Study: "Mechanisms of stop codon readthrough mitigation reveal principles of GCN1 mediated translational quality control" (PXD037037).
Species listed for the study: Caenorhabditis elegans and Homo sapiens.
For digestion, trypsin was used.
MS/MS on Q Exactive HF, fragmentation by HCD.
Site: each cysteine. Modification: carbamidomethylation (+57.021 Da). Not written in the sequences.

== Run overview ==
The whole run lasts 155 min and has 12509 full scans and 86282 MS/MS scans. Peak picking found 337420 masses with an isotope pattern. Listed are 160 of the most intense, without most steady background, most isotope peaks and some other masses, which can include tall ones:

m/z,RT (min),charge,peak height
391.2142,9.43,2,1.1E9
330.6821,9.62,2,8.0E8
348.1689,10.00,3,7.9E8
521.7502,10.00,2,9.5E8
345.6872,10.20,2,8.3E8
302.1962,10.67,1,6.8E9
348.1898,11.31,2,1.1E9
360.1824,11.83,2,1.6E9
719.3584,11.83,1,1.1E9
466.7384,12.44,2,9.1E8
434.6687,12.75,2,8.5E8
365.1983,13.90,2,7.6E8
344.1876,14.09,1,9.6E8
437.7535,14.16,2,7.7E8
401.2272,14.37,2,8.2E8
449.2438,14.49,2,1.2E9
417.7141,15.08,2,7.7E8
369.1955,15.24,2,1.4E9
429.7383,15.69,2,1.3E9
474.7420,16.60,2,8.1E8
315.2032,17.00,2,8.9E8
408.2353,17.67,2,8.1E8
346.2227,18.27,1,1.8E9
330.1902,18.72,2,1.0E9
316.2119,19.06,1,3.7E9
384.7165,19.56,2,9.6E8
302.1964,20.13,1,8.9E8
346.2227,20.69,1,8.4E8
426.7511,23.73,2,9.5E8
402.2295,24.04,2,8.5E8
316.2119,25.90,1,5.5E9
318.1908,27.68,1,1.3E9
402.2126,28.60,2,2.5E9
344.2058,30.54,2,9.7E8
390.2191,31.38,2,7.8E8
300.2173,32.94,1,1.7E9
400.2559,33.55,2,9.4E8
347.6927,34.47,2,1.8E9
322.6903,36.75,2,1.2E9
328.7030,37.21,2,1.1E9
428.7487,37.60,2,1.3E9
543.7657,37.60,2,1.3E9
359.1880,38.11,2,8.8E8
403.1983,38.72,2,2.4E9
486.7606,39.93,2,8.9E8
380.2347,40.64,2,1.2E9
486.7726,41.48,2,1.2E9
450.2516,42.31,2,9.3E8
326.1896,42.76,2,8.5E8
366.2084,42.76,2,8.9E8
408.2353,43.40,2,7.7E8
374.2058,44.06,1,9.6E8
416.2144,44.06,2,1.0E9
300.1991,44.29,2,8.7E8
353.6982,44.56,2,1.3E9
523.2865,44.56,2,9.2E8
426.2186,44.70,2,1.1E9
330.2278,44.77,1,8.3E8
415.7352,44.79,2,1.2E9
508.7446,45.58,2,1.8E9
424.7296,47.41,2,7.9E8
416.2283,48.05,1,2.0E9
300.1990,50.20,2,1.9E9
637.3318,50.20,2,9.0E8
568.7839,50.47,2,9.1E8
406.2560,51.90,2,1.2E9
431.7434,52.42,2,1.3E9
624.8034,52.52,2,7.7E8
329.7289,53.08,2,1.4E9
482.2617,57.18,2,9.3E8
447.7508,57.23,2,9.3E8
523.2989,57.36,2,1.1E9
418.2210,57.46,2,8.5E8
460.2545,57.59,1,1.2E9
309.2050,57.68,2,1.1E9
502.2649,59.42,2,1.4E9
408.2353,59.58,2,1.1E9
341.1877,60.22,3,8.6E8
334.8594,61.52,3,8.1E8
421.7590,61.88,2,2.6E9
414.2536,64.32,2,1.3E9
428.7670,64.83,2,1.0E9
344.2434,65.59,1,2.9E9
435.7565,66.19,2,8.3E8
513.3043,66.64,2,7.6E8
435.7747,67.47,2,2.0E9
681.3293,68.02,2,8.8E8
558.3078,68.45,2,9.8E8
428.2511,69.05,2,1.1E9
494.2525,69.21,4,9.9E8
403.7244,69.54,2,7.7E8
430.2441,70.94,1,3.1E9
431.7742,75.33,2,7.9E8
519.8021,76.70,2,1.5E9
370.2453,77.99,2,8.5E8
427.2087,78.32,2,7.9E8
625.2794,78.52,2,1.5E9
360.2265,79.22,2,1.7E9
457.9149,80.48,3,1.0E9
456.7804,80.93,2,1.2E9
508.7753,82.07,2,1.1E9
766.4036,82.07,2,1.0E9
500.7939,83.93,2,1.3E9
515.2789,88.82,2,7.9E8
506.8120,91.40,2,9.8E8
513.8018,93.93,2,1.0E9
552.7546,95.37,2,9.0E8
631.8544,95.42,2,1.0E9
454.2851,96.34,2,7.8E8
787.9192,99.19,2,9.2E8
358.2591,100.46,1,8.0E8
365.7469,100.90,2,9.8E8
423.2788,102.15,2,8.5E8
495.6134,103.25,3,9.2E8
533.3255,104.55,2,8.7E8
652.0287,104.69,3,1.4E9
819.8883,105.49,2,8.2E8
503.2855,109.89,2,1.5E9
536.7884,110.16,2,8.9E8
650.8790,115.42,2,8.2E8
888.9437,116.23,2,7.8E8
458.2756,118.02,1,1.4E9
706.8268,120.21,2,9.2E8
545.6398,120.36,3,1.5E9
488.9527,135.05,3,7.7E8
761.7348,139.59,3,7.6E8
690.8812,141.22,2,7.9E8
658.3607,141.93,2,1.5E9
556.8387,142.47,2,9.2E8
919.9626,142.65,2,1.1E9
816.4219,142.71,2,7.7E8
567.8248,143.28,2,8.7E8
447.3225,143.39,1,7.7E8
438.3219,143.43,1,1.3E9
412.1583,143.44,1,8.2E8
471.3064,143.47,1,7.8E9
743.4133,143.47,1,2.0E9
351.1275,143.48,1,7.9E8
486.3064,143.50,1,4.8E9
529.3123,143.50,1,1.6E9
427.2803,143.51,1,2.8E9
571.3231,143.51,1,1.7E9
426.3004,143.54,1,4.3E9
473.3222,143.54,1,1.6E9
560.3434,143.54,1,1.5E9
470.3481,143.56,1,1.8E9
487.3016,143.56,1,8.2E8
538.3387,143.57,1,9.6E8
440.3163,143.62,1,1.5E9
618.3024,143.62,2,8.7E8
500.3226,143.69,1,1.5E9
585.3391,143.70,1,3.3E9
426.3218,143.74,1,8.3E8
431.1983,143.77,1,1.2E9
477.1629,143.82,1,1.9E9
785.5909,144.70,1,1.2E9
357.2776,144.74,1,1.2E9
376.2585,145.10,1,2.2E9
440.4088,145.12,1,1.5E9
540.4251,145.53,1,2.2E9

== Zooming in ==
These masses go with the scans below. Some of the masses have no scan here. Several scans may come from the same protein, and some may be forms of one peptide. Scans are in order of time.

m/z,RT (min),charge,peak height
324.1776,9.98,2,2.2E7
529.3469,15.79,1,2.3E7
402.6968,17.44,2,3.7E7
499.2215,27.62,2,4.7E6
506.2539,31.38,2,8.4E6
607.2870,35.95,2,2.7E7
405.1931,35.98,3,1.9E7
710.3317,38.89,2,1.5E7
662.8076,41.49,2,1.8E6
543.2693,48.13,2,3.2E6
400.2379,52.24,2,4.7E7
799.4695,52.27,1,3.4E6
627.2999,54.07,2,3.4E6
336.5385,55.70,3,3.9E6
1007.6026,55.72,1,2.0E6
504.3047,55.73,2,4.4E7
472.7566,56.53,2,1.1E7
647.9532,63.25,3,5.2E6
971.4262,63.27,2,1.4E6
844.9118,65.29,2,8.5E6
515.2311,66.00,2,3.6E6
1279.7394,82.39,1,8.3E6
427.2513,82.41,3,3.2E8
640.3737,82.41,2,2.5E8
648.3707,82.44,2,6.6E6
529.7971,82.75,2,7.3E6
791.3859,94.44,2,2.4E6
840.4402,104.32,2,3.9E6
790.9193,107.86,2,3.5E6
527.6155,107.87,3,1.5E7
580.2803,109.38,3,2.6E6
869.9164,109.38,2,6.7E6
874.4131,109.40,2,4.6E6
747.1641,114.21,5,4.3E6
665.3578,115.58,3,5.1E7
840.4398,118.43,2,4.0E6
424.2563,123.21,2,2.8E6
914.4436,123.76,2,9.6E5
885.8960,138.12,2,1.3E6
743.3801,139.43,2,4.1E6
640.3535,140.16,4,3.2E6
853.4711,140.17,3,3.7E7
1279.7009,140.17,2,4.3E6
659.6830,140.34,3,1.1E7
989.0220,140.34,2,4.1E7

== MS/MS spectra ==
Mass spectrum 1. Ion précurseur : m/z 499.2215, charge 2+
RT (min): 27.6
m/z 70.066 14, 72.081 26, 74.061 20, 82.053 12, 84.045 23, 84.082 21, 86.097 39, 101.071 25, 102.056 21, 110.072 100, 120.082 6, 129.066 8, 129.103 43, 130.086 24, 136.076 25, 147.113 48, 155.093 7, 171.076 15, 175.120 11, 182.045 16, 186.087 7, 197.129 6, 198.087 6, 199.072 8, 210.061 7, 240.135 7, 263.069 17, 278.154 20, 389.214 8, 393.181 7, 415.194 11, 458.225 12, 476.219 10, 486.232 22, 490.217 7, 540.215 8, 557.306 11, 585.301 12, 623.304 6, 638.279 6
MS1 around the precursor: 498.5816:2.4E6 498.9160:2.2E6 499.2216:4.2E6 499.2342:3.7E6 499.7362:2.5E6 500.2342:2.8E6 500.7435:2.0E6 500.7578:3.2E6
Peaks accounted for: y1+ +K = 147.11, y2+ +M = 278.15, y3+ +D = 393.18, y4+ +M(ox) = 540.22, b4+ = 458.23, y1-H2O+ = 129.10, y1-NH3+ = 130.09, y4-CH4SO+ = 476.22, b2-H2O+ = 198.09, b2-NH3+ = 199.07, a1+ = 101.07, p-H2O++ = 490.22, E-H2O immonium = 84.05, K-NH3 immonium = 84.08, L/I immonium = 86.10, E immonium = 102.06
Peptide call: QSEIM(ox)DMK [99%]
Protein: Charged multivesicular body protein 2a (vps-2, Q9U2F6)

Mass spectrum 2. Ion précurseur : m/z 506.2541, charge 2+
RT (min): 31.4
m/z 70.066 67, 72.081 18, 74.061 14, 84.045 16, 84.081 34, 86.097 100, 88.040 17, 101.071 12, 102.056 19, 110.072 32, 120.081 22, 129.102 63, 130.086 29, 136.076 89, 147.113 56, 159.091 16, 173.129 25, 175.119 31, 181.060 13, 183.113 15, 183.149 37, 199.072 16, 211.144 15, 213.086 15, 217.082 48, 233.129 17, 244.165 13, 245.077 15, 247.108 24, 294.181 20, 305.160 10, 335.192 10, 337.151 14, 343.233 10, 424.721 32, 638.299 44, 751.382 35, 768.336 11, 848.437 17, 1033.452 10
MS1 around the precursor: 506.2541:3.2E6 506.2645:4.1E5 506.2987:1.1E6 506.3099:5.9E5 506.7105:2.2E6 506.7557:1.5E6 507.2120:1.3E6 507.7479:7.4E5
Peaks accounted for: y1+ +K = 147.11, y3+ +ST = 335.19, y6+ +SSE = 638.30, y7+ +L = 751.38, y8+ +P = 848.44, y8++ = 424.72, y1-H2O+ = 129.10, y1-NH3+ = 130.09, a2+ = 233.13, internal-PL-CO = 183.15, internal-SE-H2O = 199.07, internal-PL = 211.14, internal-SE = 217.08, P immonium = 70.07, T immonium = 74.06, E-H2O immonium = 84.05, K-NH3 immonium = 84.08, L/I immonium = 86.10, E immonium = 102.06, Y immonium = 136.08
Peptide call: YPLSSESTK [99%]
Protein: BRICHOS domain-containing protein C09F5.1 (C09F5.1, Q09231)

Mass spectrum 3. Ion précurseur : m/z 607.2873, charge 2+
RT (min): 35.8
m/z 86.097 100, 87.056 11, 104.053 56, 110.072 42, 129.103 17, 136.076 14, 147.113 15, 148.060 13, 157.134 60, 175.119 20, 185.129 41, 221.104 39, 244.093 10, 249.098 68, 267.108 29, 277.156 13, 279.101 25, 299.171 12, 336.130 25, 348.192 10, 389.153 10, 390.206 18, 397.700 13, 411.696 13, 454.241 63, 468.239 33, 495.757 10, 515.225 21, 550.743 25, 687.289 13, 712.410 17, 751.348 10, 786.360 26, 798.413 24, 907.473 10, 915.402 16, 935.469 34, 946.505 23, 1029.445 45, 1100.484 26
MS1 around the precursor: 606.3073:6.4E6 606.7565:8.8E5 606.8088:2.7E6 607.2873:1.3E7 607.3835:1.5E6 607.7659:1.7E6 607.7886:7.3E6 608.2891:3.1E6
Peaks accounted for: y1+ +E = 148.06, y2+ +M = 279.10, y5+ +RDH = 687.29, y6+ +V = 786.36, y7+ +E = 915.40, y8+ +N = 1029.45, y8++ = 515.23, y9+ +A = 1100.48, y9++ = 550.74, b2+ +LA = 185.13, b3+ +N = 299.17, b7+ = 798.41, b8+ +H = 935.47, b8++ = 468.24, a2+ = 157.13, a8+ = 907.47, internal-NE = 244.09, L/I immonium = 86.10, N immonium = 87.06, M immonium = 104.05, H immonium = 110.07
Peptide call: LANEVRDHME [99%]
Protein: Receptor expression-enhancing protein (yop-1, Q9N4G8)

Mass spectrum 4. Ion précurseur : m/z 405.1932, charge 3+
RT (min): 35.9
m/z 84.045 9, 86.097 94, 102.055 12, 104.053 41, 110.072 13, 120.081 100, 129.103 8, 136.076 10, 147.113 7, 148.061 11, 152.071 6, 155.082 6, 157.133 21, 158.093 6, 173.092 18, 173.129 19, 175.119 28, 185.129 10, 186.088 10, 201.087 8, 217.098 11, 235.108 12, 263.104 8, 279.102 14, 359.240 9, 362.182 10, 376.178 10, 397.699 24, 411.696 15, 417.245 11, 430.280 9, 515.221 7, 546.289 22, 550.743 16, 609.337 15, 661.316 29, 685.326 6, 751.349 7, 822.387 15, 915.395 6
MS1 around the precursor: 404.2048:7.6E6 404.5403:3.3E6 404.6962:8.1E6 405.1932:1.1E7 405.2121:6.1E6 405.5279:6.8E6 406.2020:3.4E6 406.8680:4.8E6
The same neutral mass as scan 3, in a different charge state and at about the same time. Shared peaks include that scan's b2+, y1+, y2+, y7+, y8++ and y9++.
Peaks accounted for: y1+ +E = 148.06, y2+ +M = 279.10, y7+ = 915.40, y8++ +N = 515.22, y9++ +A = 550.74, b2+ +LA = 185.13, a2+ = 157.13, E-H2O immonium = 84.05, L/I immonium = 86.10, E immonium = 102.06, M immonium = 104.05, H immonium = 110.07
Peptide call: LANEVRDHME [99%]
Protein: Receptor expression-enhancing protein (yop-1, Q9N4G8)

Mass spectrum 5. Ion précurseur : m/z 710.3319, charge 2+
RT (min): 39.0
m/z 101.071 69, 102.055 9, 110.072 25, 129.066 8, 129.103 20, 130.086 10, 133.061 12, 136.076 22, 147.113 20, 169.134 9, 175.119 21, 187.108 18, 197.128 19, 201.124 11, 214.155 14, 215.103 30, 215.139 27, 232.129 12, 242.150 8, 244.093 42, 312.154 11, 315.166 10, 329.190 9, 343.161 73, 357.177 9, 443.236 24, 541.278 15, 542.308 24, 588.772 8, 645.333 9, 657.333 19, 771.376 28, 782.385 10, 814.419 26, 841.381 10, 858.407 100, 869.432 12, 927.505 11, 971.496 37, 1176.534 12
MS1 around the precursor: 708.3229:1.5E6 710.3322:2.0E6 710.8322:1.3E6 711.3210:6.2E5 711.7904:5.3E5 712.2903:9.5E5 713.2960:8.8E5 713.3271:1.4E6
Peaks accounted for: y1+ +R = 175.12, y5+ = 645.33, y6+ +H = 782.39, y7+ +S = 869.43, y10+ +GSY = 1176.53, y10++ = 588.77, a1+ = 102.06, a2+ = 215.14, H immonium = 110.07, Y immonium = 136.08
Peptide call: EIGSYSHNELNR with an M+1 precursor [70%]
Protein: Rho-GAP domain-containing protein (srgp-1, Q19370), if the peptide is right

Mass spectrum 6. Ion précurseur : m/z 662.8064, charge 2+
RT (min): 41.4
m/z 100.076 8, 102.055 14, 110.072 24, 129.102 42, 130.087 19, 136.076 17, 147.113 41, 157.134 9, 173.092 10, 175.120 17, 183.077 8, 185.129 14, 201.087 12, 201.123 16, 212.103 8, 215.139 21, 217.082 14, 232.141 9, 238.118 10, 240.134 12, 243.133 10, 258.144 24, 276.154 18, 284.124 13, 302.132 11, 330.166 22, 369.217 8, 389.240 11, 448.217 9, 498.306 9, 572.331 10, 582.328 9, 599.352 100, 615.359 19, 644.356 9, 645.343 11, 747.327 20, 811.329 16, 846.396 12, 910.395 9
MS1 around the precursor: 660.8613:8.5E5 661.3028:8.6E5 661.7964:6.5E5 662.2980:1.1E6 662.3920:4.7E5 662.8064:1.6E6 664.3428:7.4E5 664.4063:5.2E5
Peaks accounted for: y1+ +R = 175.12, y2+ +G = 232.14, y4+ +SE = 448.22, y7+ +TM(ox)D = 811.33, y8+ +V = 910.40, b2+ +EA = 201.09, b3+ +T = 302.13, y7-CH4SO+ = 747.33, y8-CH4SO+ = 846.40, b2-H2O+ = 183.08, b3-H2O+ = 284.12, a1+ = 102.06, a2+ = 173.09
Peptide call: EATLVTM(ox)DSEGR [99%]
Protein: P-type Cu(+) transporter (cua-1, G5EE14)

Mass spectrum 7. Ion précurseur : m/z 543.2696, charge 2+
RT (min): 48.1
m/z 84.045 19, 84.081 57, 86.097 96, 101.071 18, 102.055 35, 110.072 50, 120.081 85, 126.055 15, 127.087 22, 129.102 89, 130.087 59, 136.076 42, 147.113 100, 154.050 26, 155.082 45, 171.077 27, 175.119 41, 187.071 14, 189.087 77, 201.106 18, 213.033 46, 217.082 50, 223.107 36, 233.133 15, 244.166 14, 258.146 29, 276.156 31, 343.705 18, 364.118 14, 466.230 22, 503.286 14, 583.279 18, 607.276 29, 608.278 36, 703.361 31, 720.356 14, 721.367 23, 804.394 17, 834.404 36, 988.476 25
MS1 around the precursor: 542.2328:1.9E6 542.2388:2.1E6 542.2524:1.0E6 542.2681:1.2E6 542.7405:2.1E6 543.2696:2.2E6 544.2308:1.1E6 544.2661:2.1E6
Peaks accounted for: y1+ +K = 147.11, y4+ +DQL = 503.29, y6+ +AE = 703.36, y7+ +M = 834.40, y8++ +P = 466.23, y9+ +G = 988.48, b2+ +PG = 155.08, y1-H2O+ = 129.10, y1-NH3+ = 130.09, a2+ = 127.09, E-H2O immonium = 84.05, K-NH3 immonium = 84.08, L/I immonium = 86.10, Q immonium = 101.07, E immonium = 102.06
Peptide call: PGPMAEDQLK [99%]
Protein: Catalase (ctl-3, Q8MYL7)

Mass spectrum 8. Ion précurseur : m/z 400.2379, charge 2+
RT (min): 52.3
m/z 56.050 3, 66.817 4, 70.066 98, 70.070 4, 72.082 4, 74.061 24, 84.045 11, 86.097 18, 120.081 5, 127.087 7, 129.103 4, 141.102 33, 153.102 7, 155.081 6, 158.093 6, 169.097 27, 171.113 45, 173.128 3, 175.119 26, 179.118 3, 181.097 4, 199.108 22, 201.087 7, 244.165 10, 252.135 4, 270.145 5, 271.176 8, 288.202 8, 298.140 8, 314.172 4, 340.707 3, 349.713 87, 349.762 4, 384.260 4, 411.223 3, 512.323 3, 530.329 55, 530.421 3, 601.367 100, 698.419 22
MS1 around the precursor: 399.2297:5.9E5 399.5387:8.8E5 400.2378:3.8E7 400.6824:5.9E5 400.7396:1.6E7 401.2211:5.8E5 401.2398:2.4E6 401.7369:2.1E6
Peaks accounted for: y1+ +R = 175.12, y2+ +L = 288.20, y4+ +EL = 530.33, y5+ +A = 601.37, y6+ +P = 698.42, y6++ = 349.71, b2+ +TP = 199.11, b3+ +A = 270.15, y1-NH3+ = 158.09, y2-NH3+ = 271.18, y3-NH3+ = 384.26, y4-H2O+ = 512.32, y6-H2O++ = 340.71, b2-H2O+ = 181.10, b3-H2O+ = 252.14, a1+ = 74.06, a2+ = 171.11, internal-PA-CO = 141.10, internal-PA = 169.10, internal-AE = 201.09, internal-PAE = 298.14, internal-AEL = 314.17, internal-PAEL = 411.22, P immonium = 70.07, E-H2O immonium = 84.05, L/I immonium = 86.10
Peptide call: TPAELLR [99%]
Protein: Charged multivesicular body protein 2a (vps-2, Q9U2F6)

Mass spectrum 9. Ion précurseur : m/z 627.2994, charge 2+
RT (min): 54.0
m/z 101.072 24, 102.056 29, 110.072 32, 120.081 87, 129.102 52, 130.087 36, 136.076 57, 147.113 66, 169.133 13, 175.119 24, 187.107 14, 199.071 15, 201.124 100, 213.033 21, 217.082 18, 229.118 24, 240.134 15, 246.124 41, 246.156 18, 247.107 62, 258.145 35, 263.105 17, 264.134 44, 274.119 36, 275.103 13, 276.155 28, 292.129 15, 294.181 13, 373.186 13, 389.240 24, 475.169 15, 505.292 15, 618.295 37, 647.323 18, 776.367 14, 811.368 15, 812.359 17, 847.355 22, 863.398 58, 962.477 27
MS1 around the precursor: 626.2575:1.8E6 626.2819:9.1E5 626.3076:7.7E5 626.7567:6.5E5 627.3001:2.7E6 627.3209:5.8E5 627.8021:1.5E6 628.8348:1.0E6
Peaks accounted for: y1+ +K = 147.11, y2+ +E = 276.16, y3+ +L = 389.24, y5+ +EE = 647.32, y6+ +E = 776.37, y7+ +S = 863.40, b2+ +QY = 292.13, y1-H2O+ = 129.10, y1-NH3+ = 130.09, y2-H2O+ = 258.15, b2-H2O+ = 274.12, b2-NH3+ = 275.10, b3-H2O+ = 373.19, a1+ = 101.07, a2+ = 264.13, p-H2O++ = 618.30, internal-VS = 187.11, internal-SE-H2O = 199.07, internal-SE = 217.08, internal-SEEE = 475.17, E immonium = 102.06, Y immonium = 136.08
Peptide call: QYVSEEELEK [99%]
Protein: Serrate RNA effector molecule homolog (srrt-1, Q966L5)

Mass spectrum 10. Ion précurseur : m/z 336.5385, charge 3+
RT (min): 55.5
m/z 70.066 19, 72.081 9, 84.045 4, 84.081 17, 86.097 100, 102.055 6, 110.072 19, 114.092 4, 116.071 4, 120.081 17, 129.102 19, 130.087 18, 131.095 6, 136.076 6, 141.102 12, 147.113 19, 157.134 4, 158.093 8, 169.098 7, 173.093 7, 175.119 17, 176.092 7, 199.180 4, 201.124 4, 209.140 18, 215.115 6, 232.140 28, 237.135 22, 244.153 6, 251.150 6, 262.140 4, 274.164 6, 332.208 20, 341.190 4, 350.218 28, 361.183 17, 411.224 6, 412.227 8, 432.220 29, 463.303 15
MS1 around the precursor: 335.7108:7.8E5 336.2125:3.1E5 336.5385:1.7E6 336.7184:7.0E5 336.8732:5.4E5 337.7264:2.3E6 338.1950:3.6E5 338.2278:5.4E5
Peaks accounted for: y1+ +R = 175.12, y2+ +G = 232.14, y3+ +E = 361.18, y4+ +A = 432.22, b2+ +HV = 237.14, b3+ +I = 350.22, b4+ +L = 463.30, y1-NH3+ = 158.09, y2-NH3+ = 215.12, b3-H2O+ = 332.21, a2+ = 209.14, V immonium = 72.08, E-H2O immonium = 84.05, L/I immonium = 86.10, E immonium = 102.06, H immonium = 110.07
Peptide call: HVILLAEGR [99%]
Protein: Adenosylhomocysteinase (ahcy-1, P27604)

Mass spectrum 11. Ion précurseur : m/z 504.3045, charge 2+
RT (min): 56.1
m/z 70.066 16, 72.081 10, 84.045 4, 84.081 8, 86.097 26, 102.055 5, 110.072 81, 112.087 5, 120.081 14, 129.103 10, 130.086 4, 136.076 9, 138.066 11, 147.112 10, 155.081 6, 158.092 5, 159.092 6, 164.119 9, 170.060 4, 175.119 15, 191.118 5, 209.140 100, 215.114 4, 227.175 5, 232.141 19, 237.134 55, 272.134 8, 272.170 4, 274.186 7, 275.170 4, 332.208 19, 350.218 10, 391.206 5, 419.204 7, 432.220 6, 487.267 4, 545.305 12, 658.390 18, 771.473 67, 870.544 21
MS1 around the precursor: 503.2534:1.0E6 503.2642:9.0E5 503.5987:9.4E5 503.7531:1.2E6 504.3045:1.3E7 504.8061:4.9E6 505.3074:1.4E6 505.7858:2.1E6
The same neutral mass as scan 10, at another charge. Recurring here: that scan's b2+, b3+, y1+, y2+ and y4+.
Peaks accounted for: y1+ +R = 175.12, y2+ +G = 232.14, y4+ +AE = 432.22, y5+ +L = 545.31, y6+ +L = 658.39, y7+ +I = 771.47, y8+ +V = 870.54, b2+ +HV = 237.13, b3+ +I = 350.22, y1-NH3+ = 158.09, y2-NH3+ = 215.11, b3-H2O+ = 332.21, a2+ = 209.14, internal-IL = 227.18, V immonium = 72.08, E-H2O immonium = 84.05, L/I immonium = 86.10, E immonium = 102.06, H immonium = 110.07, R-NH3 immonium = 112.09
Peptide call: HVILLAEGR [99%]
Protein: Adenosylhomocysteinase (ahcy-1, P27604)

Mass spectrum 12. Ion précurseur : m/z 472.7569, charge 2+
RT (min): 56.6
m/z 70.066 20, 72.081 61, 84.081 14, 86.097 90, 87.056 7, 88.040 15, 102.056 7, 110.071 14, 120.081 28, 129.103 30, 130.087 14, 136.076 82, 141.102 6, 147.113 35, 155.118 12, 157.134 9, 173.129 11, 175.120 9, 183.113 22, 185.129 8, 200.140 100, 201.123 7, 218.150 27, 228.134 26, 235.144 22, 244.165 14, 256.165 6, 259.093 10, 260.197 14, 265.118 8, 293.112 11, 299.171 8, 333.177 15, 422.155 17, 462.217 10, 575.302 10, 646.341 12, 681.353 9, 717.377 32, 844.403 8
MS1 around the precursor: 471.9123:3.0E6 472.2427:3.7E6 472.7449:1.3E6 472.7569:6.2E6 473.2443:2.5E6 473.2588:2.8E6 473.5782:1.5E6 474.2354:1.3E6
Peaks accounted for: y1+ +K = 147.11, y2+ +A = 218.15, y3+ +D = 333.18, y4+ +E = 462.22, y5+ +L = 575.30, y6+ +A = 646.34, y7+ +A = 717.38, b2+ +NL = 228.13, b3+ +A = 299.17, y1-H2O+ = 129.10, y1-NH3+ = 130.09, y2-NH3+ = 201.12, a1+ = 87.06, a2+ = 200.14, internal-LA-CO = 157.13, internal-LA = 185.13, internal-LAA = 256.17, K-NH3 immonium = 84.08, L/I immonium = 86.10, D immonium = 88.04, E immonium = 102.06
Peptide call: NLAALEDAK [99%]
Protein: Putative cystathionine gamma-lyase 2 (cth-2, P55216)

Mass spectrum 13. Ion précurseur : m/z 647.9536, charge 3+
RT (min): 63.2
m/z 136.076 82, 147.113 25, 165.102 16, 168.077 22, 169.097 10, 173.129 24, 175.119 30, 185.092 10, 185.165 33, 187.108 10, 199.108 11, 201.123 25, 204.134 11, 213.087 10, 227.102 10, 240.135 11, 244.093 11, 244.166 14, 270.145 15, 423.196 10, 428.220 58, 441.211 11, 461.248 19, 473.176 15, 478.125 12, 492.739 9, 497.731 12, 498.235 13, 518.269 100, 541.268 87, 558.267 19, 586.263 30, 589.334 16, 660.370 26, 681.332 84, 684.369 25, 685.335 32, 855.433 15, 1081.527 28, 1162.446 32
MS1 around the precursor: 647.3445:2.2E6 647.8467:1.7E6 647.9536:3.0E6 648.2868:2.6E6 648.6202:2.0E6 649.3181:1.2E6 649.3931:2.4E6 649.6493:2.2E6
Peaks accounted for: y1+ +R = 175.12, y4+ +GTQ = 461.25, y5+ +G = 518.27, y6+ +Y = 681.33, b4+ = 473.18, b5+ +I = 586.26, b6+ +V = 685.34, b10+ = 1162.45, a5+ = 558.27, internal-GDHI = 423.20, internal-CSDD = 478.13, Y immonium = 136.08
Peptide call: YGDHIVCSDDVYGGTQR [99%]
Protein: Putative cystathionine gamma-lyase 2 (cth-2, P55216)

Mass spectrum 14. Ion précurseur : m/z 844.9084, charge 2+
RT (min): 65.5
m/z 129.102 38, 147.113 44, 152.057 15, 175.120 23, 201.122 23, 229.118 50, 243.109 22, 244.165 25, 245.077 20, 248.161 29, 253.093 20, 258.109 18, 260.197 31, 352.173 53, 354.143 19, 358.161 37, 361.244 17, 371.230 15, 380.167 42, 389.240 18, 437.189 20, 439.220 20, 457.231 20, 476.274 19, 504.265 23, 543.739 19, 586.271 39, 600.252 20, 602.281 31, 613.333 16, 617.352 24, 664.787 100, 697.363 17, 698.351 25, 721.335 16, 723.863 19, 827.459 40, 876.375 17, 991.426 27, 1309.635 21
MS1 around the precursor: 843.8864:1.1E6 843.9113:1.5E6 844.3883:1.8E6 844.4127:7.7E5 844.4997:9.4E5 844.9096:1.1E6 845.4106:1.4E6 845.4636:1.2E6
Peaks accounted for: y1+ +K = 147.11, y2+ +T = 248.16, y3+ +I = 361.24, y4+ +D = 476.27, y5+ +H = 613.33, y11+ = 1309.64, y12++ +H = 723.86, b4+ = 243.11, b5+ +H = 380.17, b6+ +G = 437.19, b7+ +Y = 600.25, b9+ +FE = 876.38, b13++ = 664.79, b14++ +I = 721.34, y1-H2O+ = 129.10, y6-NH3+ = 697.36, a5+ = 352.17, internal-THD = 354.14
Peptide call: GGGAHGYFEVTHDITK [99%]
Protein: Catalase (ctl-3, Q8MYL7)

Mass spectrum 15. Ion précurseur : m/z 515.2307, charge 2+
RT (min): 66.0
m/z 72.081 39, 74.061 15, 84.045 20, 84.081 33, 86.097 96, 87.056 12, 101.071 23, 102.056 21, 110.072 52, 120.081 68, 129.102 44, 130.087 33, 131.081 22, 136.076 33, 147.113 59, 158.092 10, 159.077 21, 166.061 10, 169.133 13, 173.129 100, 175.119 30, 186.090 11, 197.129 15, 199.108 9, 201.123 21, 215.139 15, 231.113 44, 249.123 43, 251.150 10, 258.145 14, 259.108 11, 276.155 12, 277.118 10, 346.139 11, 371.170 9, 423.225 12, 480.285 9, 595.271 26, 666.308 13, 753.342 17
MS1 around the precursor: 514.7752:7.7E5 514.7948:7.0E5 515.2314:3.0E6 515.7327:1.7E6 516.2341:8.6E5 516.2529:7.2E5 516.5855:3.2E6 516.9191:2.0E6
Peaks accounted for: y1+ +K = 147.11, y2+ +E = 276.16, y3+ +F = 423.23, y5+ +GD = 595.27, y6+ +A = 666.31, y7+ +S = 753.34, b2+ +EF = 277.12, y1-H2O+ = 129.10, y1-NH3+ = 130.09, y2-H2O+ = 258.15, b2-H2O+ = 259.11, b3-H2O+ = 346.14, a1+ = 102.06, a2+ = 249.12, E-H2O immonium = 84.05, K-NH3 immonium = 84.08, F immonium = 120.08
Peptide call: EFSAGDFEK [99%]
Protein: Nucleolar protein 9 (CELE_ZK792.5, Q23591)

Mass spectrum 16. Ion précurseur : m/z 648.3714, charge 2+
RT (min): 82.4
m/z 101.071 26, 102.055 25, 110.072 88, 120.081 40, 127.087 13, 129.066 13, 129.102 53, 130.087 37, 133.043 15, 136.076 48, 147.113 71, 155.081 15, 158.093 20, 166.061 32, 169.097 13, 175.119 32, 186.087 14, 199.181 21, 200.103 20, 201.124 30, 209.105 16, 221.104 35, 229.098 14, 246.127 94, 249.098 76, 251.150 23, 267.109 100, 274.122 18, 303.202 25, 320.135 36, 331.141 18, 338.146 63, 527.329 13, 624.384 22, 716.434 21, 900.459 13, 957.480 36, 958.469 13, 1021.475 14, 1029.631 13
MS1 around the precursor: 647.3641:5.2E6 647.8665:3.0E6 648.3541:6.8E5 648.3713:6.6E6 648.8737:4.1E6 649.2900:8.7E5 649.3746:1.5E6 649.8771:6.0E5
Peaks accounted for: nothing assigned
Peptide call: not identified

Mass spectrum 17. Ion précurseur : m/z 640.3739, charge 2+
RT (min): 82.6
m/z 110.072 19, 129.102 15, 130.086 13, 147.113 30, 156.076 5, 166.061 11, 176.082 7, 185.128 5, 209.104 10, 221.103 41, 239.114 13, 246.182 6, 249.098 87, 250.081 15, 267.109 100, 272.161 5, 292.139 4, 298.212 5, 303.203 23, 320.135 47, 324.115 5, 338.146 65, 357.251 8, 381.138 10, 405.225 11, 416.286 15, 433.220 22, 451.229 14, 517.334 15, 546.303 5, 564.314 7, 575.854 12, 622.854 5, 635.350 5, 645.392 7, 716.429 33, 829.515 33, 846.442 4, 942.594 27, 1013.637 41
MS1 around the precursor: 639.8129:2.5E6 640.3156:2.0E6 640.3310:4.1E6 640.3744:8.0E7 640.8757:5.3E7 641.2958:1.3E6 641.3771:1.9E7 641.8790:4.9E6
Peaks accounted for: y1+ +K = 147.11, y2+ +V = 246.18, y3+ +G = 303.20, y4+ +L = 416.29, y5+ +T = 517.33, y6+ +Q = 645.39, y7+ +A = 716.43, y8+ +L = 829.52, y9+ +L = 942.59, y10+ +A = 1013.64, y11++ +H = 575.85, b2+ +EH = 267.11, b3+ +A = 338.15, b4+ +L = 451.23, b5+ +L = 564.31, b6+ +A = 635.35, y1-H2O+ = 129.10, y1-NH3+ = 130.09, b2-H2O+ = 249.10, b3-H2O+ = 320.14, b4-H2O+ = 433.22, b5-H2O+ = 546.30, b8-H2O+ = 846.44, a2+ = 239.11, internal-AL = 185.13, internal-HA = 209.10, internal-TLG = 272.16, internal-ALL = 298.21, H immonium = 110.07
Peptide call: EHALLAQTLGVK [99%]
Protein: Elongation factor 1-alpha (eef-1A.1, P53013)

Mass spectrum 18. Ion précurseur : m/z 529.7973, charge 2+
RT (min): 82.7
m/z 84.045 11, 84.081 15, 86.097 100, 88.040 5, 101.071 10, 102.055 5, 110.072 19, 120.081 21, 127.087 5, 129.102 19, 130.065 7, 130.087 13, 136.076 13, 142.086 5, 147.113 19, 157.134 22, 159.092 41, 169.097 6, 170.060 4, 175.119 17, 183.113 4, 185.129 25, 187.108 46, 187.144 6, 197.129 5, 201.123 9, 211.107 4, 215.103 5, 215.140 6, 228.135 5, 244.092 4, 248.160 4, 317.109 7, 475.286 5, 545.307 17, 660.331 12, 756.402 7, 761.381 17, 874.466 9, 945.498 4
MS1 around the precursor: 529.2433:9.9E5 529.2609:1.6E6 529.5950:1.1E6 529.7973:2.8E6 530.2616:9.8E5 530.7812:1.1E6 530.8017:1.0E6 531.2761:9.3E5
Peaks accounted for: y1+ +R = 175.12, y5+ = 545.31, y6+ +D = 660.33, y7+ +T = 761.38, y8+ +L = 874.47, y9+ +A = 945.50, b2+ +LA = 185.13, a2+ = 157.13, internal-LT-CO = 187.14, internal-LT-H2O = 197.13, internal-LT = 215.14, E-H2O immonium = 84.05, L/I immonium = 86.10, D immonium = 88.04, E immonium = 102.06
Peptide call: LALTDGIAER [99%]
Protein: Serrate RNA effector molecule homolog (srrt-1, Q966L5)

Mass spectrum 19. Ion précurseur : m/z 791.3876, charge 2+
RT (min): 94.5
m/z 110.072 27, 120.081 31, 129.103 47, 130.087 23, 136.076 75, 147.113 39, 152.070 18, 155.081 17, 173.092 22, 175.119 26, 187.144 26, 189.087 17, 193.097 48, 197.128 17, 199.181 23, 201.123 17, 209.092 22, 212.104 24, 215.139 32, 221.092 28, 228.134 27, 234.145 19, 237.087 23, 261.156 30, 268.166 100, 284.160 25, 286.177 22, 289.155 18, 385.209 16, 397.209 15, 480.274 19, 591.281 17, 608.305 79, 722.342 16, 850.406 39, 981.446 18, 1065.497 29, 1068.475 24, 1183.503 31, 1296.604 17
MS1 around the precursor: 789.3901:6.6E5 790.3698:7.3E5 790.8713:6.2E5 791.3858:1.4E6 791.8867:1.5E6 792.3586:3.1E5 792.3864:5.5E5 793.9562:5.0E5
Peaks accounted for: y1+ +K = 147.11, y2+ +S = 234.15, y3+ +Y = 397.21, y5+ +PN = 608.31, y6+ +N = 722.34, y8+ +GA = 850.41, y9+ +M = 981.45, y10+ +S = 1068.48, y11+ +D = 1183.50, b2+ +AT = 173.09, b3+ +L = 286.18, y1-H2O+ = 129.10, y1-NH3+ = 130.09, y5-NH3+ = 591.28, b2-H2O+ = 155.08, b3-H2O+ = 268.17, internal-TL-CO = 187.14, internal-TL-H2O = 197.13, internal-NP = 212.10, internal-TL = 215.14, Y immonium = 136.08
Peptide call: ATLLDSMGANPNYSK [99%]
Protein: P-type Cu(+) transporter (cua-1, G5EE14)

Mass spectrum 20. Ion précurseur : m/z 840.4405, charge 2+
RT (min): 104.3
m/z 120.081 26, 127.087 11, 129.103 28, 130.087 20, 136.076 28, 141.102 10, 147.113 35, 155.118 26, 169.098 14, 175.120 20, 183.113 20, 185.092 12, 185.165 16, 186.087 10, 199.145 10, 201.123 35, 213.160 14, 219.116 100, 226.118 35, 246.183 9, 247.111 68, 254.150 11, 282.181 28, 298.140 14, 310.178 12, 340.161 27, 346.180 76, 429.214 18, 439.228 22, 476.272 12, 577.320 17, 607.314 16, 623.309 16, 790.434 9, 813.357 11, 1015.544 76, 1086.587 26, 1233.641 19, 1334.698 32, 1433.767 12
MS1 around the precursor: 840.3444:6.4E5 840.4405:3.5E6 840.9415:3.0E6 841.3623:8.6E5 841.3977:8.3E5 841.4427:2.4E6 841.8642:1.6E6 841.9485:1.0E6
Peaks accounted for: y1+ +K = 147.11, y2+ +V = 246.18, y4+ +TE = 476.27, y5+ +T = 577.32, y7+ +NV = 790.43, y9+ +PQ = 1015.54, y10+ +A = 1086.59, y11+ +F = 1233.64, y12+ +T = 1334.70, y13+ +V = 1433.77, b2+ +M(ox)V = 247.11, b3+ +V = 346.18, y1-H2O+ = 129.10, y1-NH3+ = 130.09, b2-CH4SO+ = 183.11, b3-CH4SO+ = 282.18, b4-H2O+ = 429.21, a2+ = 219.12, internal-AP-CO = 141.10, internal-AP = 169.10, internal-VV = 199.15, internal-VT = 201.12, internal-PQ = 226.12, internal-PQN = 340.16, internal-PQNV = 439.23, F immonium = 120.08
Peptide call: M(ox)VVTFAPQNVTTEVK [99%]
Protein: Elongation factor 1-alpha (eef-1A.1, P53013)

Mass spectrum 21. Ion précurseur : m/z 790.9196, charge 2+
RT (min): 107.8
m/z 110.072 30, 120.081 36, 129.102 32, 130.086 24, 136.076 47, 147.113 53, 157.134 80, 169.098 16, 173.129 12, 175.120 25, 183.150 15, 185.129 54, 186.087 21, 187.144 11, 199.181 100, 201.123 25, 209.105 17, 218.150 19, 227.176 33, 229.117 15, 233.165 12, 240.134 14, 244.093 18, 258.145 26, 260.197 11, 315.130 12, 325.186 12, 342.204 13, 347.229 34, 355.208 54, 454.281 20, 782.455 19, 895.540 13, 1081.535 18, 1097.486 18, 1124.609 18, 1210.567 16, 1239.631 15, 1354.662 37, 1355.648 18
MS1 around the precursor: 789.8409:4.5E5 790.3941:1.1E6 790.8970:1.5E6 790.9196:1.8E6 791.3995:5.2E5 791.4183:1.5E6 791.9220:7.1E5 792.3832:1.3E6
Peaks accounted for: y1+ +K = 147.11, y2+ +A = 218.15, y3+ +H = 355.21, y4+ +V = 454.28, y7+ +TNL = 782.46, y8+ +L = 895.54, y11+ +GGD = 1124.61, y12+ +D = 1239.63, y13+ +D = 1354.66, b2+ +IL = 227.18, b3+ +D = 342.20, y1-H2O+ = 129.10, y1-NH3+ = 130.09, y2-NH3+ = 201.12, a2+ = 199.18, internal-HA = 209.11, internal-LD = 229.12, H immonium = 110.07
Peptide call: ILDDGGDLTNLVHAK [99%]
Protein: Adenosylhomocysteinase (ahcy-1, P27604)

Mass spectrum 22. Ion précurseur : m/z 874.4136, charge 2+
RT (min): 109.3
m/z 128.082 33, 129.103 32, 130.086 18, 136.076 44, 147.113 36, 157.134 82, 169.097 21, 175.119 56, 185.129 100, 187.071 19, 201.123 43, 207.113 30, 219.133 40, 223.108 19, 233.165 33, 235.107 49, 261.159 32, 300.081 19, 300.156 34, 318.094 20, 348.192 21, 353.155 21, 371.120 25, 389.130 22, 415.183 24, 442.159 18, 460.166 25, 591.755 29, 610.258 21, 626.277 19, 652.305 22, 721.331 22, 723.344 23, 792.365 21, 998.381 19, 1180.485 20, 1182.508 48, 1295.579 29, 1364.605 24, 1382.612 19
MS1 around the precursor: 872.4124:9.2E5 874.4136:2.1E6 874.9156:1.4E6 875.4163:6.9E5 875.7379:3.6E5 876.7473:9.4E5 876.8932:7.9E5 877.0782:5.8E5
Peaks accounted for: nothing assigned
Peptide call: none found

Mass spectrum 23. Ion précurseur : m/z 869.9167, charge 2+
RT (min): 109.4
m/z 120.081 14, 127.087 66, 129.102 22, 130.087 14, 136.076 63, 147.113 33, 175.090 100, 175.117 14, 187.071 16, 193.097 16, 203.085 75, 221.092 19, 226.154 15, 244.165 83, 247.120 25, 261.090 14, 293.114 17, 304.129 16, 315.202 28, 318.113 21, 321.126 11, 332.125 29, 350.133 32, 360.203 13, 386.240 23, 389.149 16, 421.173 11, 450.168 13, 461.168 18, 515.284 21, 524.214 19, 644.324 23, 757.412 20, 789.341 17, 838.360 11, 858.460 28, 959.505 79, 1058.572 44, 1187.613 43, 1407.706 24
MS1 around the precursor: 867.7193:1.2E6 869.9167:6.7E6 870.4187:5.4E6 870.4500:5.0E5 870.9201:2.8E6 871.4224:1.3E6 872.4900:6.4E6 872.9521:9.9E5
Peaks accounted for: y1+ +K = 147.11, y2+ +P = 244.17, y3+ +A = 315.20, y4+ +A = 386.24, y5+ +E = 515.28, y6+ +E = 644.32, y7+ +L = 757.41, y8+ +T = 858.46, y9+ +T = 959.51, y10+ +V = 1058.57, y11+ +E = 1187.61, y13+ +GY = 1407.71, b2+ +AM = 203.09, b3+ +E = 332.13, b4+ +G = 389.15, y1-H2O+ = 129.10, y1-NH3+ = 130.09, y2-H2O+ = 226.15, a2+ = 175.09, a3+ = 304.13, internal-EG = 187.07, internal-GY-CO = 193.10, internal-GY = 221.09, internal-ME = 261.09, internal-YE = 293.11, internal-MEG = 318.11, internal-EGY = 350.13, Y immonium = 136.08
Peptide call: AMEGYEVTTLEEAAPK [99%]
Protein: Adenosylhomocysteinase (ahcy-1, P27604)

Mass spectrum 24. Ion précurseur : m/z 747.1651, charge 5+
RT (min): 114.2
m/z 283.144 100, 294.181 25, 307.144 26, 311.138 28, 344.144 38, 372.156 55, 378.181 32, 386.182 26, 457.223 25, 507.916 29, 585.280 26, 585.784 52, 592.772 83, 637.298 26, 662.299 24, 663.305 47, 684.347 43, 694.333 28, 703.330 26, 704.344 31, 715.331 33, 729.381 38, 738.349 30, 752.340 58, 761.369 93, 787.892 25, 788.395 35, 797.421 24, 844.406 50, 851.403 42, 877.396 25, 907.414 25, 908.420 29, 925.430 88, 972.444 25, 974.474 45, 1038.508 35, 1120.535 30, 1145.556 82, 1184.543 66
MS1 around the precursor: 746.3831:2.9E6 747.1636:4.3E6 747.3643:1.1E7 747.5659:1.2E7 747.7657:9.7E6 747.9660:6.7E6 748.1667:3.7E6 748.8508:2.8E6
Peaks accounted for: y2+ +CK = 307.14, y3+ +A = 378.18, y11++ = 663.31, y13++ +PV = 761.37, y13+++ = 507.92, b3+ +TFH = 386.18, b4+ +A = 457.22, b5+ +Q = 585.28, b6+ +V = 684.35, b14++ = 787.89, b21-H2O++ = 1145.56, b14++ iso1 = 788.40
Peptide call: TFHAQVIIMNHPGQISN(deam)GYTPVLDCHTAHIACK [60%]; else TFHAQVIIMN(deam)HPGQISNGYTPVLDCHTAHIACK [20%]
The site of the modification is ambiguous.
Protein: Elongation factor 1-alpha (eef-1A.1, P53013), if the peptide is right

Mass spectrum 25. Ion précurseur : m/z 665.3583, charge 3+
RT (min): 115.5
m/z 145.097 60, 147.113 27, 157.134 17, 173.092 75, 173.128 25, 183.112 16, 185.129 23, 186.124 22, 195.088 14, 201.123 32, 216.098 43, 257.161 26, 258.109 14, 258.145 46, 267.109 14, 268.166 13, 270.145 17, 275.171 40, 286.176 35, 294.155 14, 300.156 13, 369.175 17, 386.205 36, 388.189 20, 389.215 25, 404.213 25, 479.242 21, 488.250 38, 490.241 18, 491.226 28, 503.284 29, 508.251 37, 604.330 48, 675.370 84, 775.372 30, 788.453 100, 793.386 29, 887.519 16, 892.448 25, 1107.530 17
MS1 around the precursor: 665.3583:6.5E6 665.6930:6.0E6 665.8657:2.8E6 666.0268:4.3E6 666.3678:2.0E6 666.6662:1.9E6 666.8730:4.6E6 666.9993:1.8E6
Peaks accounted for: y1+ +K = 147.11, y2+ +Q = 275.17, y3+ +E = 404.21, y4+ +V = 503.28, y5+ +T = 604.33, y6+ +A = 675.37, y7+ +L = 788.45, y8+ +V = 887.52, b4+ = 508.25, b7+ +PST = 793.39, b8+ +V = 892.45, b10+ +TN = 1107.53, y2-H2O+ = 257.16, y2-NH3+ = 258.15, y3-H2O+ = 386.21, b4-H2O+ = 490.24, b4-NH3+ = 491.23, b5-H2O++ = 294.16, b7-H2O+ = 775.37, b7-H2O++ = 388.19, b9-H2O++ = 488.25, internal-AT-CO = 145.10, internal-LA-CO = 157.13, internal-AT = 173.09, internal-TV-CO = 173.13, internal-TV-H2O = 183.11, internal-LA = 185.13, internal-TV = 201.12, internal-TN = 216.10, internal-EQ = 258.11, internal-HE = 267.11, internal-LAT-H2O = 268.17, internal-LAT = 286.18
Peptide call: QLHEPSTVTNVLATVEQK [99%]
Protein: Receptor expression-enhancing protein (yop-1, Q9N4G8)

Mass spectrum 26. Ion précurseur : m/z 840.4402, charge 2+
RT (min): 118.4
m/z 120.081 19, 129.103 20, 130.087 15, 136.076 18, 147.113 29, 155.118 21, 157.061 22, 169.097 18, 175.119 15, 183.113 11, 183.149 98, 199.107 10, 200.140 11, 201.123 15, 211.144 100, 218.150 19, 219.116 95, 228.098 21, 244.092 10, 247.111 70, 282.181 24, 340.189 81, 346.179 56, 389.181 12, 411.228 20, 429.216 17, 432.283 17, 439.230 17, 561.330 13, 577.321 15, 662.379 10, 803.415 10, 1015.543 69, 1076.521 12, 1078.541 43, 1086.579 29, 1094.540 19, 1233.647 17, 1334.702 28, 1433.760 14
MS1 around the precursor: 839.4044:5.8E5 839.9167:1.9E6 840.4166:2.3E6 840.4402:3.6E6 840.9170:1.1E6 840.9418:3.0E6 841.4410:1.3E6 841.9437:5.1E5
The same precursor as scan 20, but 14 min later. The peaks in common include scan 20's b3+, y1+, y5+, y9+, y10+, y11+, y12+ and y13+.
Peaks accounted for: y1+ +K = 147.11, y5+ = 577.32, y9+ = 1015.54, y10+ +A = 1086.58, y11+ +F = 1233.65, y12+ +T = 1334.70, y13+ +V = 1433.76, b2+ +M(ox)V = 247.11, b3+ +V = 346.18, y1-H2O+ = 129.10, y1-NH3+ = 130.09, b2-CH4SO+ = 183.11, b3-CH4SO+ = 282.18, b4-H2O+ = 429.22, a2+ = 219.12, internal-AP = 169.10, internal-VT = 201.12, internal-PQNV = 439.23, F immonium = 120.08
Peptide call: M(ox)VVTFAPQNVTTEVK [99%]
Protein: Elongation factor 1-alpha (eef-1A.1, P53013)

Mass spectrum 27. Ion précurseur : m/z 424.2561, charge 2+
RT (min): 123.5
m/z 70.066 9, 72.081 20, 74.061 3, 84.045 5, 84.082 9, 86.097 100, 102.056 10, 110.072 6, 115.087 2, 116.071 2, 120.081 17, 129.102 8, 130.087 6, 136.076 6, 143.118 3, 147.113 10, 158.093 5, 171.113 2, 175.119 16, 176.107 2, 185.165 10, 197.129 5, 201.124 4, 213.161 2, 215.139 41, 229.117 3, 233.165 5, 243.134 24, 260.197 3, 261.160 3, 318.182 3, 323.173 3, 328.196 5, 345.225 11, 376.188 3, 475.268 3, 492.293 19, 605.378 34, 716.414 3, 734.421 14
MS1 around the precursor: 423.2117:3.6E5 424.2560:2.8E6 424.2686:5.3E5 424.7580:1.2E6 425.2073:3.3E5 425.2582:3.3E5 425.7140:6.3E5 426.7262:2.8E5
Peaks accounted for: y1+ +R = 175.12, y3+ +GL = 345.23, y4+ +F = 492.29, y5+ +L = 605.38, y6+ +E = 734.42, b2+ +LE = 243.13, y1-NH3+ = 158.09, y3-NH3+ = 328.20, y4-NH3+ = 475.27, y6-H2O+ = 716.41, a2+ = 215.14, internal-GL-CO = 143.12, internal-GL = 171.11, internal-LF-CO = 233.17, internal-LF = 261.16, internal-LFG = 318.18, E-H2O immonium = 84.05, L/I immonium = 86.10, E immonium = 102.06, F immonium = 120.08
Peptide call: LELFGLR [99%]
Protein: Uncharacterized protein (CELE_K08E4.3, H2FLH0)

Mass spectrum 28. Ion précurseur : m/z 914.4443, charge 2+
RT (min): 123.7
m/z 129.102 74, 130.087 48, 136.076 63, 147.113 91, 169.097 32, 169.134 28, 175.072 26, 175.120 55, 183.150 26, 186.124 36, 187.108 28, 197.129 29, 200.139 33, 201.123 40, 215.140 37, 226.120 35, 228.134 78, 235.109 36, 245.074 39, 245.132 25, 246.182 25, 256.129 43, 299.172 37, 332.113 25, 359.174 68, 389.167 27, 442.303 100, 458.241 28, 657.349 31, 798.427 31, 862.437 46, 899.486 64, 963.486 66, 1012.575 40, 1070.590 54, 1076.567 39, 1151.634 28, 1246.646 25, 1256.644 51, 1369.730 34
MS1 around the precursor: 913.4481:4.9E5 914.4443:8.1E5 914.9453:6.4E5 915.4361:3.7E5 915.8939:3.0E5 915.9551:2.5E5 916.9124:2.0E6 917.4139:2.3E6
Peaks accounted for: y1+ +K = 147.11, y2+ +V = 246.18, y4+ +PV = 442.30, y8+ = 862.44, y9+ +T = 963.49, y10+ +I = 1076.57, b2+ +SS = 175.07, b4+ +VD = 389.17, y1-H2O+ = 129.10, y1-NH3+ = 130.09, y9-CH4SO+ = 899.49, y10-CH4SO+ = 1012.58, b3-H2O+ = 256.13
Peptide call: SSVDESFITGESM(ox)PVVK [99%]
Protein: P-type Cu(+) transporter (cua-1, G5EE14)

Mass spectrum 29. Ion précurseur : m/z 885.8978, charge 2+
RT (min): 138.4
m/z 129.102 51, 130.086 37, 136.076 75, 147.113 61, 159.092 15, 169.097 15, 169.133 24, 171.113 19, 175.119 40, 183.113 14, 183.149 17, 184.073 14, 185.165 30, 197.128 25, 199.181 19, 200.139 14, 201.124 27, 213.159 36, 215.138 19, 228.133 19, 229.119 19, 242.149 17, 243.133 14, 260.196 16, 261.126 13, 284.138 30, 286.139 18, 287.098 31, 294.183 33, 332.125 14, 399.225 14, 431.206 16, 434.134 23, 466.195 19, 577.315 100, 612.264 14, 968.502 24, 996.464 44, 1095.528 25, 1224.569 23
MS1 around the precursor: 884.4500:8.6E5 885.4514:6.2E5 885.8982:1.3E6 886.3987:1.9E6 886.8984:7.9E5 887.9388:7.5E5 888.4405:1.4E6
Peaks accounted for: y1+ +K = 147.11, y2+ +F = 294.18, y4+ +PW = 577.32, y8+ = 996.46, y9+ +V = 1095.53, y10+ +E = 1224.57, b3+ +GDN = 287.10, b4+ +M(ox) = 434.13, y1-H2O+ = 129.10, y1-NH3+ = 130.09, b6-CH4SO+ = 612.26, internal-PWF = 431.21, W immonium = 159.09
Peptide call: GDNM(ox)LEVSSNMPWFK [99%]
Protein: Elongation factor 1-alpha (eef-1A.1, P53013)

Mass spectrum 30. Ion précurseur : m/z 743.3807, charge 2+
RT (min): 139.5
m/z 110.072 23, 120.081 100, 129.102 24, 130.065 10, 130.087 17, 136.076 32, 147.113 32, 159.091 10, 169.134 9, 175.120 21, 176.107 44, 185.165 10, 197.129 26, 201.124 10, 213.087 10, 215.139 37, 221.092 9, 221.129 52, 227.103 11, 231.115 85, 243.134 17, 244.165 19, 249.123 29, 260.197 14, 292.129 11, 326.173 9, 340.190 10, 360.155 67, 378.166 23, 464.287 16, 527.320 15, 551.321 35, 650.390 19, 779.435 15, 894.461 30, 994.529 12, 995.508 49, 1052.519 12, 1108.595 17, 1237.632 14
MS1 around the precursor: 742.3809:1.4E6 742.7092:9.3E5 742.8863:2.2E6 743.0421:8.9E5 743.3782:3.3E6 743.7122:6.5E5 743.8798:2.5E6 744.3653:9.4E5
Peaks accounted for: y1+ +K = 147.11, y2+ +I = 260.20, y4+ +GF = 464.29, y5+ +S = 551.32, y6+ +V = 650.39, y7+ +E = 779.44, y8+ +N(deam) = 894.46, y9+ +T = 995.51, y10+ +I = 1108.60, y11+ +E = 1237.63, b2+ +FT = 249.12, b3+ +E = 378.17, y1-H2O+ = 129.10, y1-NH3+ = 130.09, b2-H2O+ = 231.12, b3-H2O+ = 360.16, a2+ = 221.13, internal-IT-H2O = 197.13, internal-IT = 215.14, internal-EI = 243.13, internal-SGF = 292.13, F immonium = 120.08
Peptide call: FTEITN(deam)EVSGFIK [99%]
Protein: Elongation factor 1-alpha (eef-1A.1, P53013)

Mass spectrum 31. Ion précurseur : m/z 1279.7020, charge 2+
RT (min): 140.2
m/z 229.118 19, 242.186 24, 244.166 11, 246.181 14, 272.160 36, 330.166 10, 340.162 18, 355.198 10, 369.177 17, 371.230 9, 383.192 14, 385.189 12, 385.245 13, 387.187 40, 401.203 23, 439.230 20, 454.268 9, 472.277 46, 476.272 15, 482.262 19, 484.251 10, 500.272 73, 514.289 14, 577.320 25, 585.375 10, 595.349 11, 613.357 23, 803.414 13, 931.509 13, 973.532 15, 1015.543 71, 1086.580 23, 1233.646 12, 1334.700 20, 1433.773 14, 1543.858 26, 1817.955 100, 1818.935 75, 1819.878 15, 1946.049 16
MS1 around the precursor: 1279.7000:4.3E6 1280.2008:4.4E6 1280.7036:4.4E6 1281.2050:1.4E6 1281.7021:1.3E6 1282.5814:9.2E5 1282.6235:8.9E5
Relative to scan 20, this peptide measures about 878.52 Da heavier. The peaks in common include that scan's y2+, y4+, y5+, y9+, y10+, y11+, y12+ and y13+.
Peaks accounted for: y2+ +VK = 246.18, y4+ +TE = 476.27, y5+ +T = 577.32, y9+ = 1015.54, y10+ +A = 1086.58, y11+ +F = 1233.65, y12+ +T = 1334.70, y13+ +V = 1433.77, y17+ = 1817.96, y18+ +K = 1946.05, y18++ = 973.53, b2+ +VE = 229.12, b3+ +T = 330.17, b4+ +G = 387.19, b5+ +I = 500.27, b6+ +I = 613.36, b15+ = 1543.86, b4-H2O+ = 369.18, b5-H2O+ = 482.26, b6-H2O+ = 595.35, a5+ = 472.28, internal-IK = 242.19, internal-TGI = 272.16, internal-PQN = 340.16, internal-PGMV = 385.19, internal-TGII = 385.25, internal-ETGI = 401.20, internal-PQNV = 439.23
Peptide call: VETGIIKPGMVVTFAPQNVTTEVK [99%]
Protein: Elongation factor 1-alpha (eef-1A.1, P53013)

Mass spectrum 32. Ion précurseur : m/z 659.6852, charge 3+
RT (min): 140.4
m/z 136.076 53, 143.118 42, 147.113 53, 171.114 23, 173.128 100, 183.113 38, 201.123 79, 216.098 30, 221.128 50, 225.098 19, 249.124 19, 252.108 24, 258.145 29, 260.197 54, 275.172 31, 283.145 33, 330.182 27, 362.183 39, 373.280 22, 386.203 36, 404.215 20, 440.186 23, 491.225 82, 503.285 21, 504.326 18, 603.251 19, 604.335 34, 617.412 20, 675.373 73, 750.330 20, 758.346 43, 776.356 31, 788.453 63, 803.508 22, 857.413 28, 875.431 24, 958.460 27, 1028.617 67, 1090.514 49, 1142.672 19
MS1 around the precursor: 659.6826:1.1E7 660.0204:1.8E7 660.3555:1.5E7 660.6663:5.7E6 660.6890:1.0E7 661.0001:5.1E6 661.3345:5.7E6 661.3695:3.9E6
Compared with scan 25, this peptide measures about 17.02 Da lighter. Recurring here: that scan's y1+, y2+, y3+, y4+, y5+, y6+ and y7+. Shifted by that mass: that scan's b4+ to 491.23, b7+ to 776.36, b8+ to 875.43, b10+ to 1090.51.
Peaks accounted for: y1+ +K = 147.11, y2+ +Q = 275.17, y3+ +E = 404.22, y4+ +V = 503.29, y5+ +T = 604.34, y6+ +A = 675.37, y7+ +L = 788.45, b3+ +(pyro)-QLH = 362.18, b4+ +E = 491.23, b7+ +PST = 776.36, b8+ +V = 875.43, b10+ +TN = 1090.51, y2-NH3+ = 258.15, y3-H2O+ = 386.20, b7-H2O+ = 758.35, b8-H2O+ = 857.41, b9-H2O+ = 958.46, internal-TV-CO = 173.13, internal-TV-H2O = 183.11, internal-TV = 201.12, internal-TN = 216.10
Peptide call: (pyro)-QLHEPSTVTNVLATVEQK [99%]
Protein: Receptor expression-enhancing protein (yop-1, Q9N4G8)

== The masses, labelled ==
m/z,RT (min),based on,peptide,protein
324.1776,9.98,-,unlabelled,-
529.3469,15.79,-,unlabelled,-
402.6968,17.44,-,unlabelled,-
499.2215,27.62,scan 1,QSEIM(ox)DMK,vps-2
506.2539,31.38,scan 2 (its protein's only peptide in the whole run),YPLSSESTK,C09F5.1 (rests on one peptide)
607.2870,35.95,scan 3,LANEVRDHME,yop-1
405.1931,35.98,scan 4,LANEVRDHME,yop-1
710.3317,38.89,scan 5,EIGSYSHNELNR with an M+1 precursor (uncertain),"srgp-1, if the peptide is right"
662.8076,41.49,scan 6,EATLVTM(ox)DSEGR,cua-1
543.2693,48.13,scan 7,PGPMAEDQLK,ctl-3
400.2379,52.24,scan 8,TPAELLR,vps-2
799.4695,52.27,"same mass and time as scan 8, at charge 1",TPAELLR,vps-2
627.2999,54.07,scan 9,QYVSEEELEK,srrt-1
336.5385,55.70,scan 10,HVILLAEGR,ahcy-1
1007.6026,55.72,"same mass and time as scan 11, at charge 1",HVILLAEGR,ahcy-1
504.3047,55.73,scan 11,HVILLAEGR,ahcy-1
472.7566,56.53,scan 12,NLAALEDAK,cth-2
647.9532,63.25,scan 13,YGDHIVCSDDVYGGTQR,cth-2
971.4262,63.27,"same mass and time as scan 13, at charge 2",YGDHIVCSDDVYGGTQR,cth-2
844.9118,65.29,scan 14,GGGAHGYFEVTHDITK,ctl-3
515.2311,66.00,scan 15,EFSAGDFEK,Nucleolar protein 9 (Q23591)
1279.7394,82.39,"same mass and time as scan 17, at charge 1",EHALLAQTLGVK,eef-1A.1
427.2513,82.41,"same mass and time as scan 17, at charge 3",EHALLAQTLGVK,eef-1A.1
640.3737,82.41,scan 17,EHALLAQTLGVK,eef-1A.1
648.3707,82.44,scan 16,unlabelled,-
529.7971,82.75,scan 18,LALTDGIAER,srrt-1
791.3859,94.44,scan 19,ATLLDSMGANPNYSK,cua-1
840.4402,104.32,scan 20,M(ox)VVTFAPQNVTTEVK,eef-1A.1
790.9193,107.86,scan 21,ILDDGGDLTNLVHAK,ahcy-1
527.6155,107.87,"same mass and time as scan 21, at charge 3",ILDDGGDLTNLVHAK,ahcy-1
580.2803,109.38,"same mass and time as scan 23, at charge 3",AMEGYEVTTLEEAAPK,ahcy-1
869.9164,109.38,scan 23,AMEGYEVTTLEEAAPK,ahcy-1
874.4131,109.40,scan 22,unlabelled,-
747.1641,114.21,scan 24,TFHAQVIIMNHPGQISN(deam)GYTPVLDCHTAHIACK (uncertain),"eef-1A.1, if the peptide is right"
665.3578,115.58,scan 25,QLHEPSTVTNVLATVEQK,yop-1
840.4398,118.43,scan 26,M(ox)VVTFAPQNVTTEVK,eef-1A.1
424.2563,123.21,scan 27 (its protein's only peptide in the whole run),LELFGLR,Uncharacterized protein (H2FLH0) (rests on one peptide)
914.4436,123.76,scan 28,SSVDESFITGESM(ox)PVVK,cua-1
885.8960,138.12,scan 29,GDNM(ox)LEVSSNMPWFK,eef-1A.1
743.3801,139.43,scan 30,FTEITN(deam)EVSGFIK,eef-1A.1
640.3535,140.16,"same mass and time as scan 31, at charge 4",VETGIIKPGMVVTFAPQNVTTEVK,eef-1A.1
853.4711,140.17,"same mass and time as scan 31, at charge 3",VETGIIKPGMVVTFAPQNVTTEVK,eef-1A.1
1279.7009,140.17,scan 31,VETGIIKPGMVVTFAPQNVTTEVK,eef-1A.1
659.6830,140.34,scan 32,(pyro)-QLHEPSTVTNVLATVEQK,yop-1
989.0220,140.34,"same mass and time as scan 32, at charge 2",(pyro)-QLHEPSTVTNVLATVEQK,yop-1

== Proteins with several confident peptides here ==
- Scans 1 and 8: 2 peptides of Charged multivesicular body protein 2a (vps-2, Q9U2F6). These scans cover residues 10-16 and 132-139 of its 237 residues.
- Scans 3, 4, 25 and 32: 2 peptides of Receptor expression-enhancing protein (yop-1, Q9N4G8). These scans cover residues 17-34 and 174-183 of its 183 residues.
- Scans 6, 19 and 28: 3 peptides of P-type Cu(+) transporter (cua-1, G5EE14). These scans cover residues 316-330, 567-578 and 615-631 of its 1238 residues.
- Scans 7 and 14: 2 peptides of Catalase (ctl-3, Q8MYL7). These scans cover residues 17-26 and 89-104 of its 512 residues.
- Scans 9 and 18: 2 peptides of Serrate RNA effector molecule homolog (srrt-1, Q966L5). These scans cover residues 295-304 and 540-549 of its 712 residues.
- Scans 10, 11, 21 and 23: 3 peptides of Adenosylhomocysteinase (ahcy-1, P27604). These scans cover residues 130-144, 255-270 and 337-345 of its 437 residues.
- Scans 12 and 13: 2 peptides of Putative cystathionine gamma-lyase 2 (cth-2, P55216). These scans cover residues 63-71 and 92-108 of its 392 residues.
- Scans 17, 20, 26, 29, 30 and 31: 5 peptides of Elongation factor 1-alpha (eef-1A.1, P53013). These scans cover residues 135-146, 167-179, 198-212 and 267-290 of its 463 residues. Scan 24 may belong here too.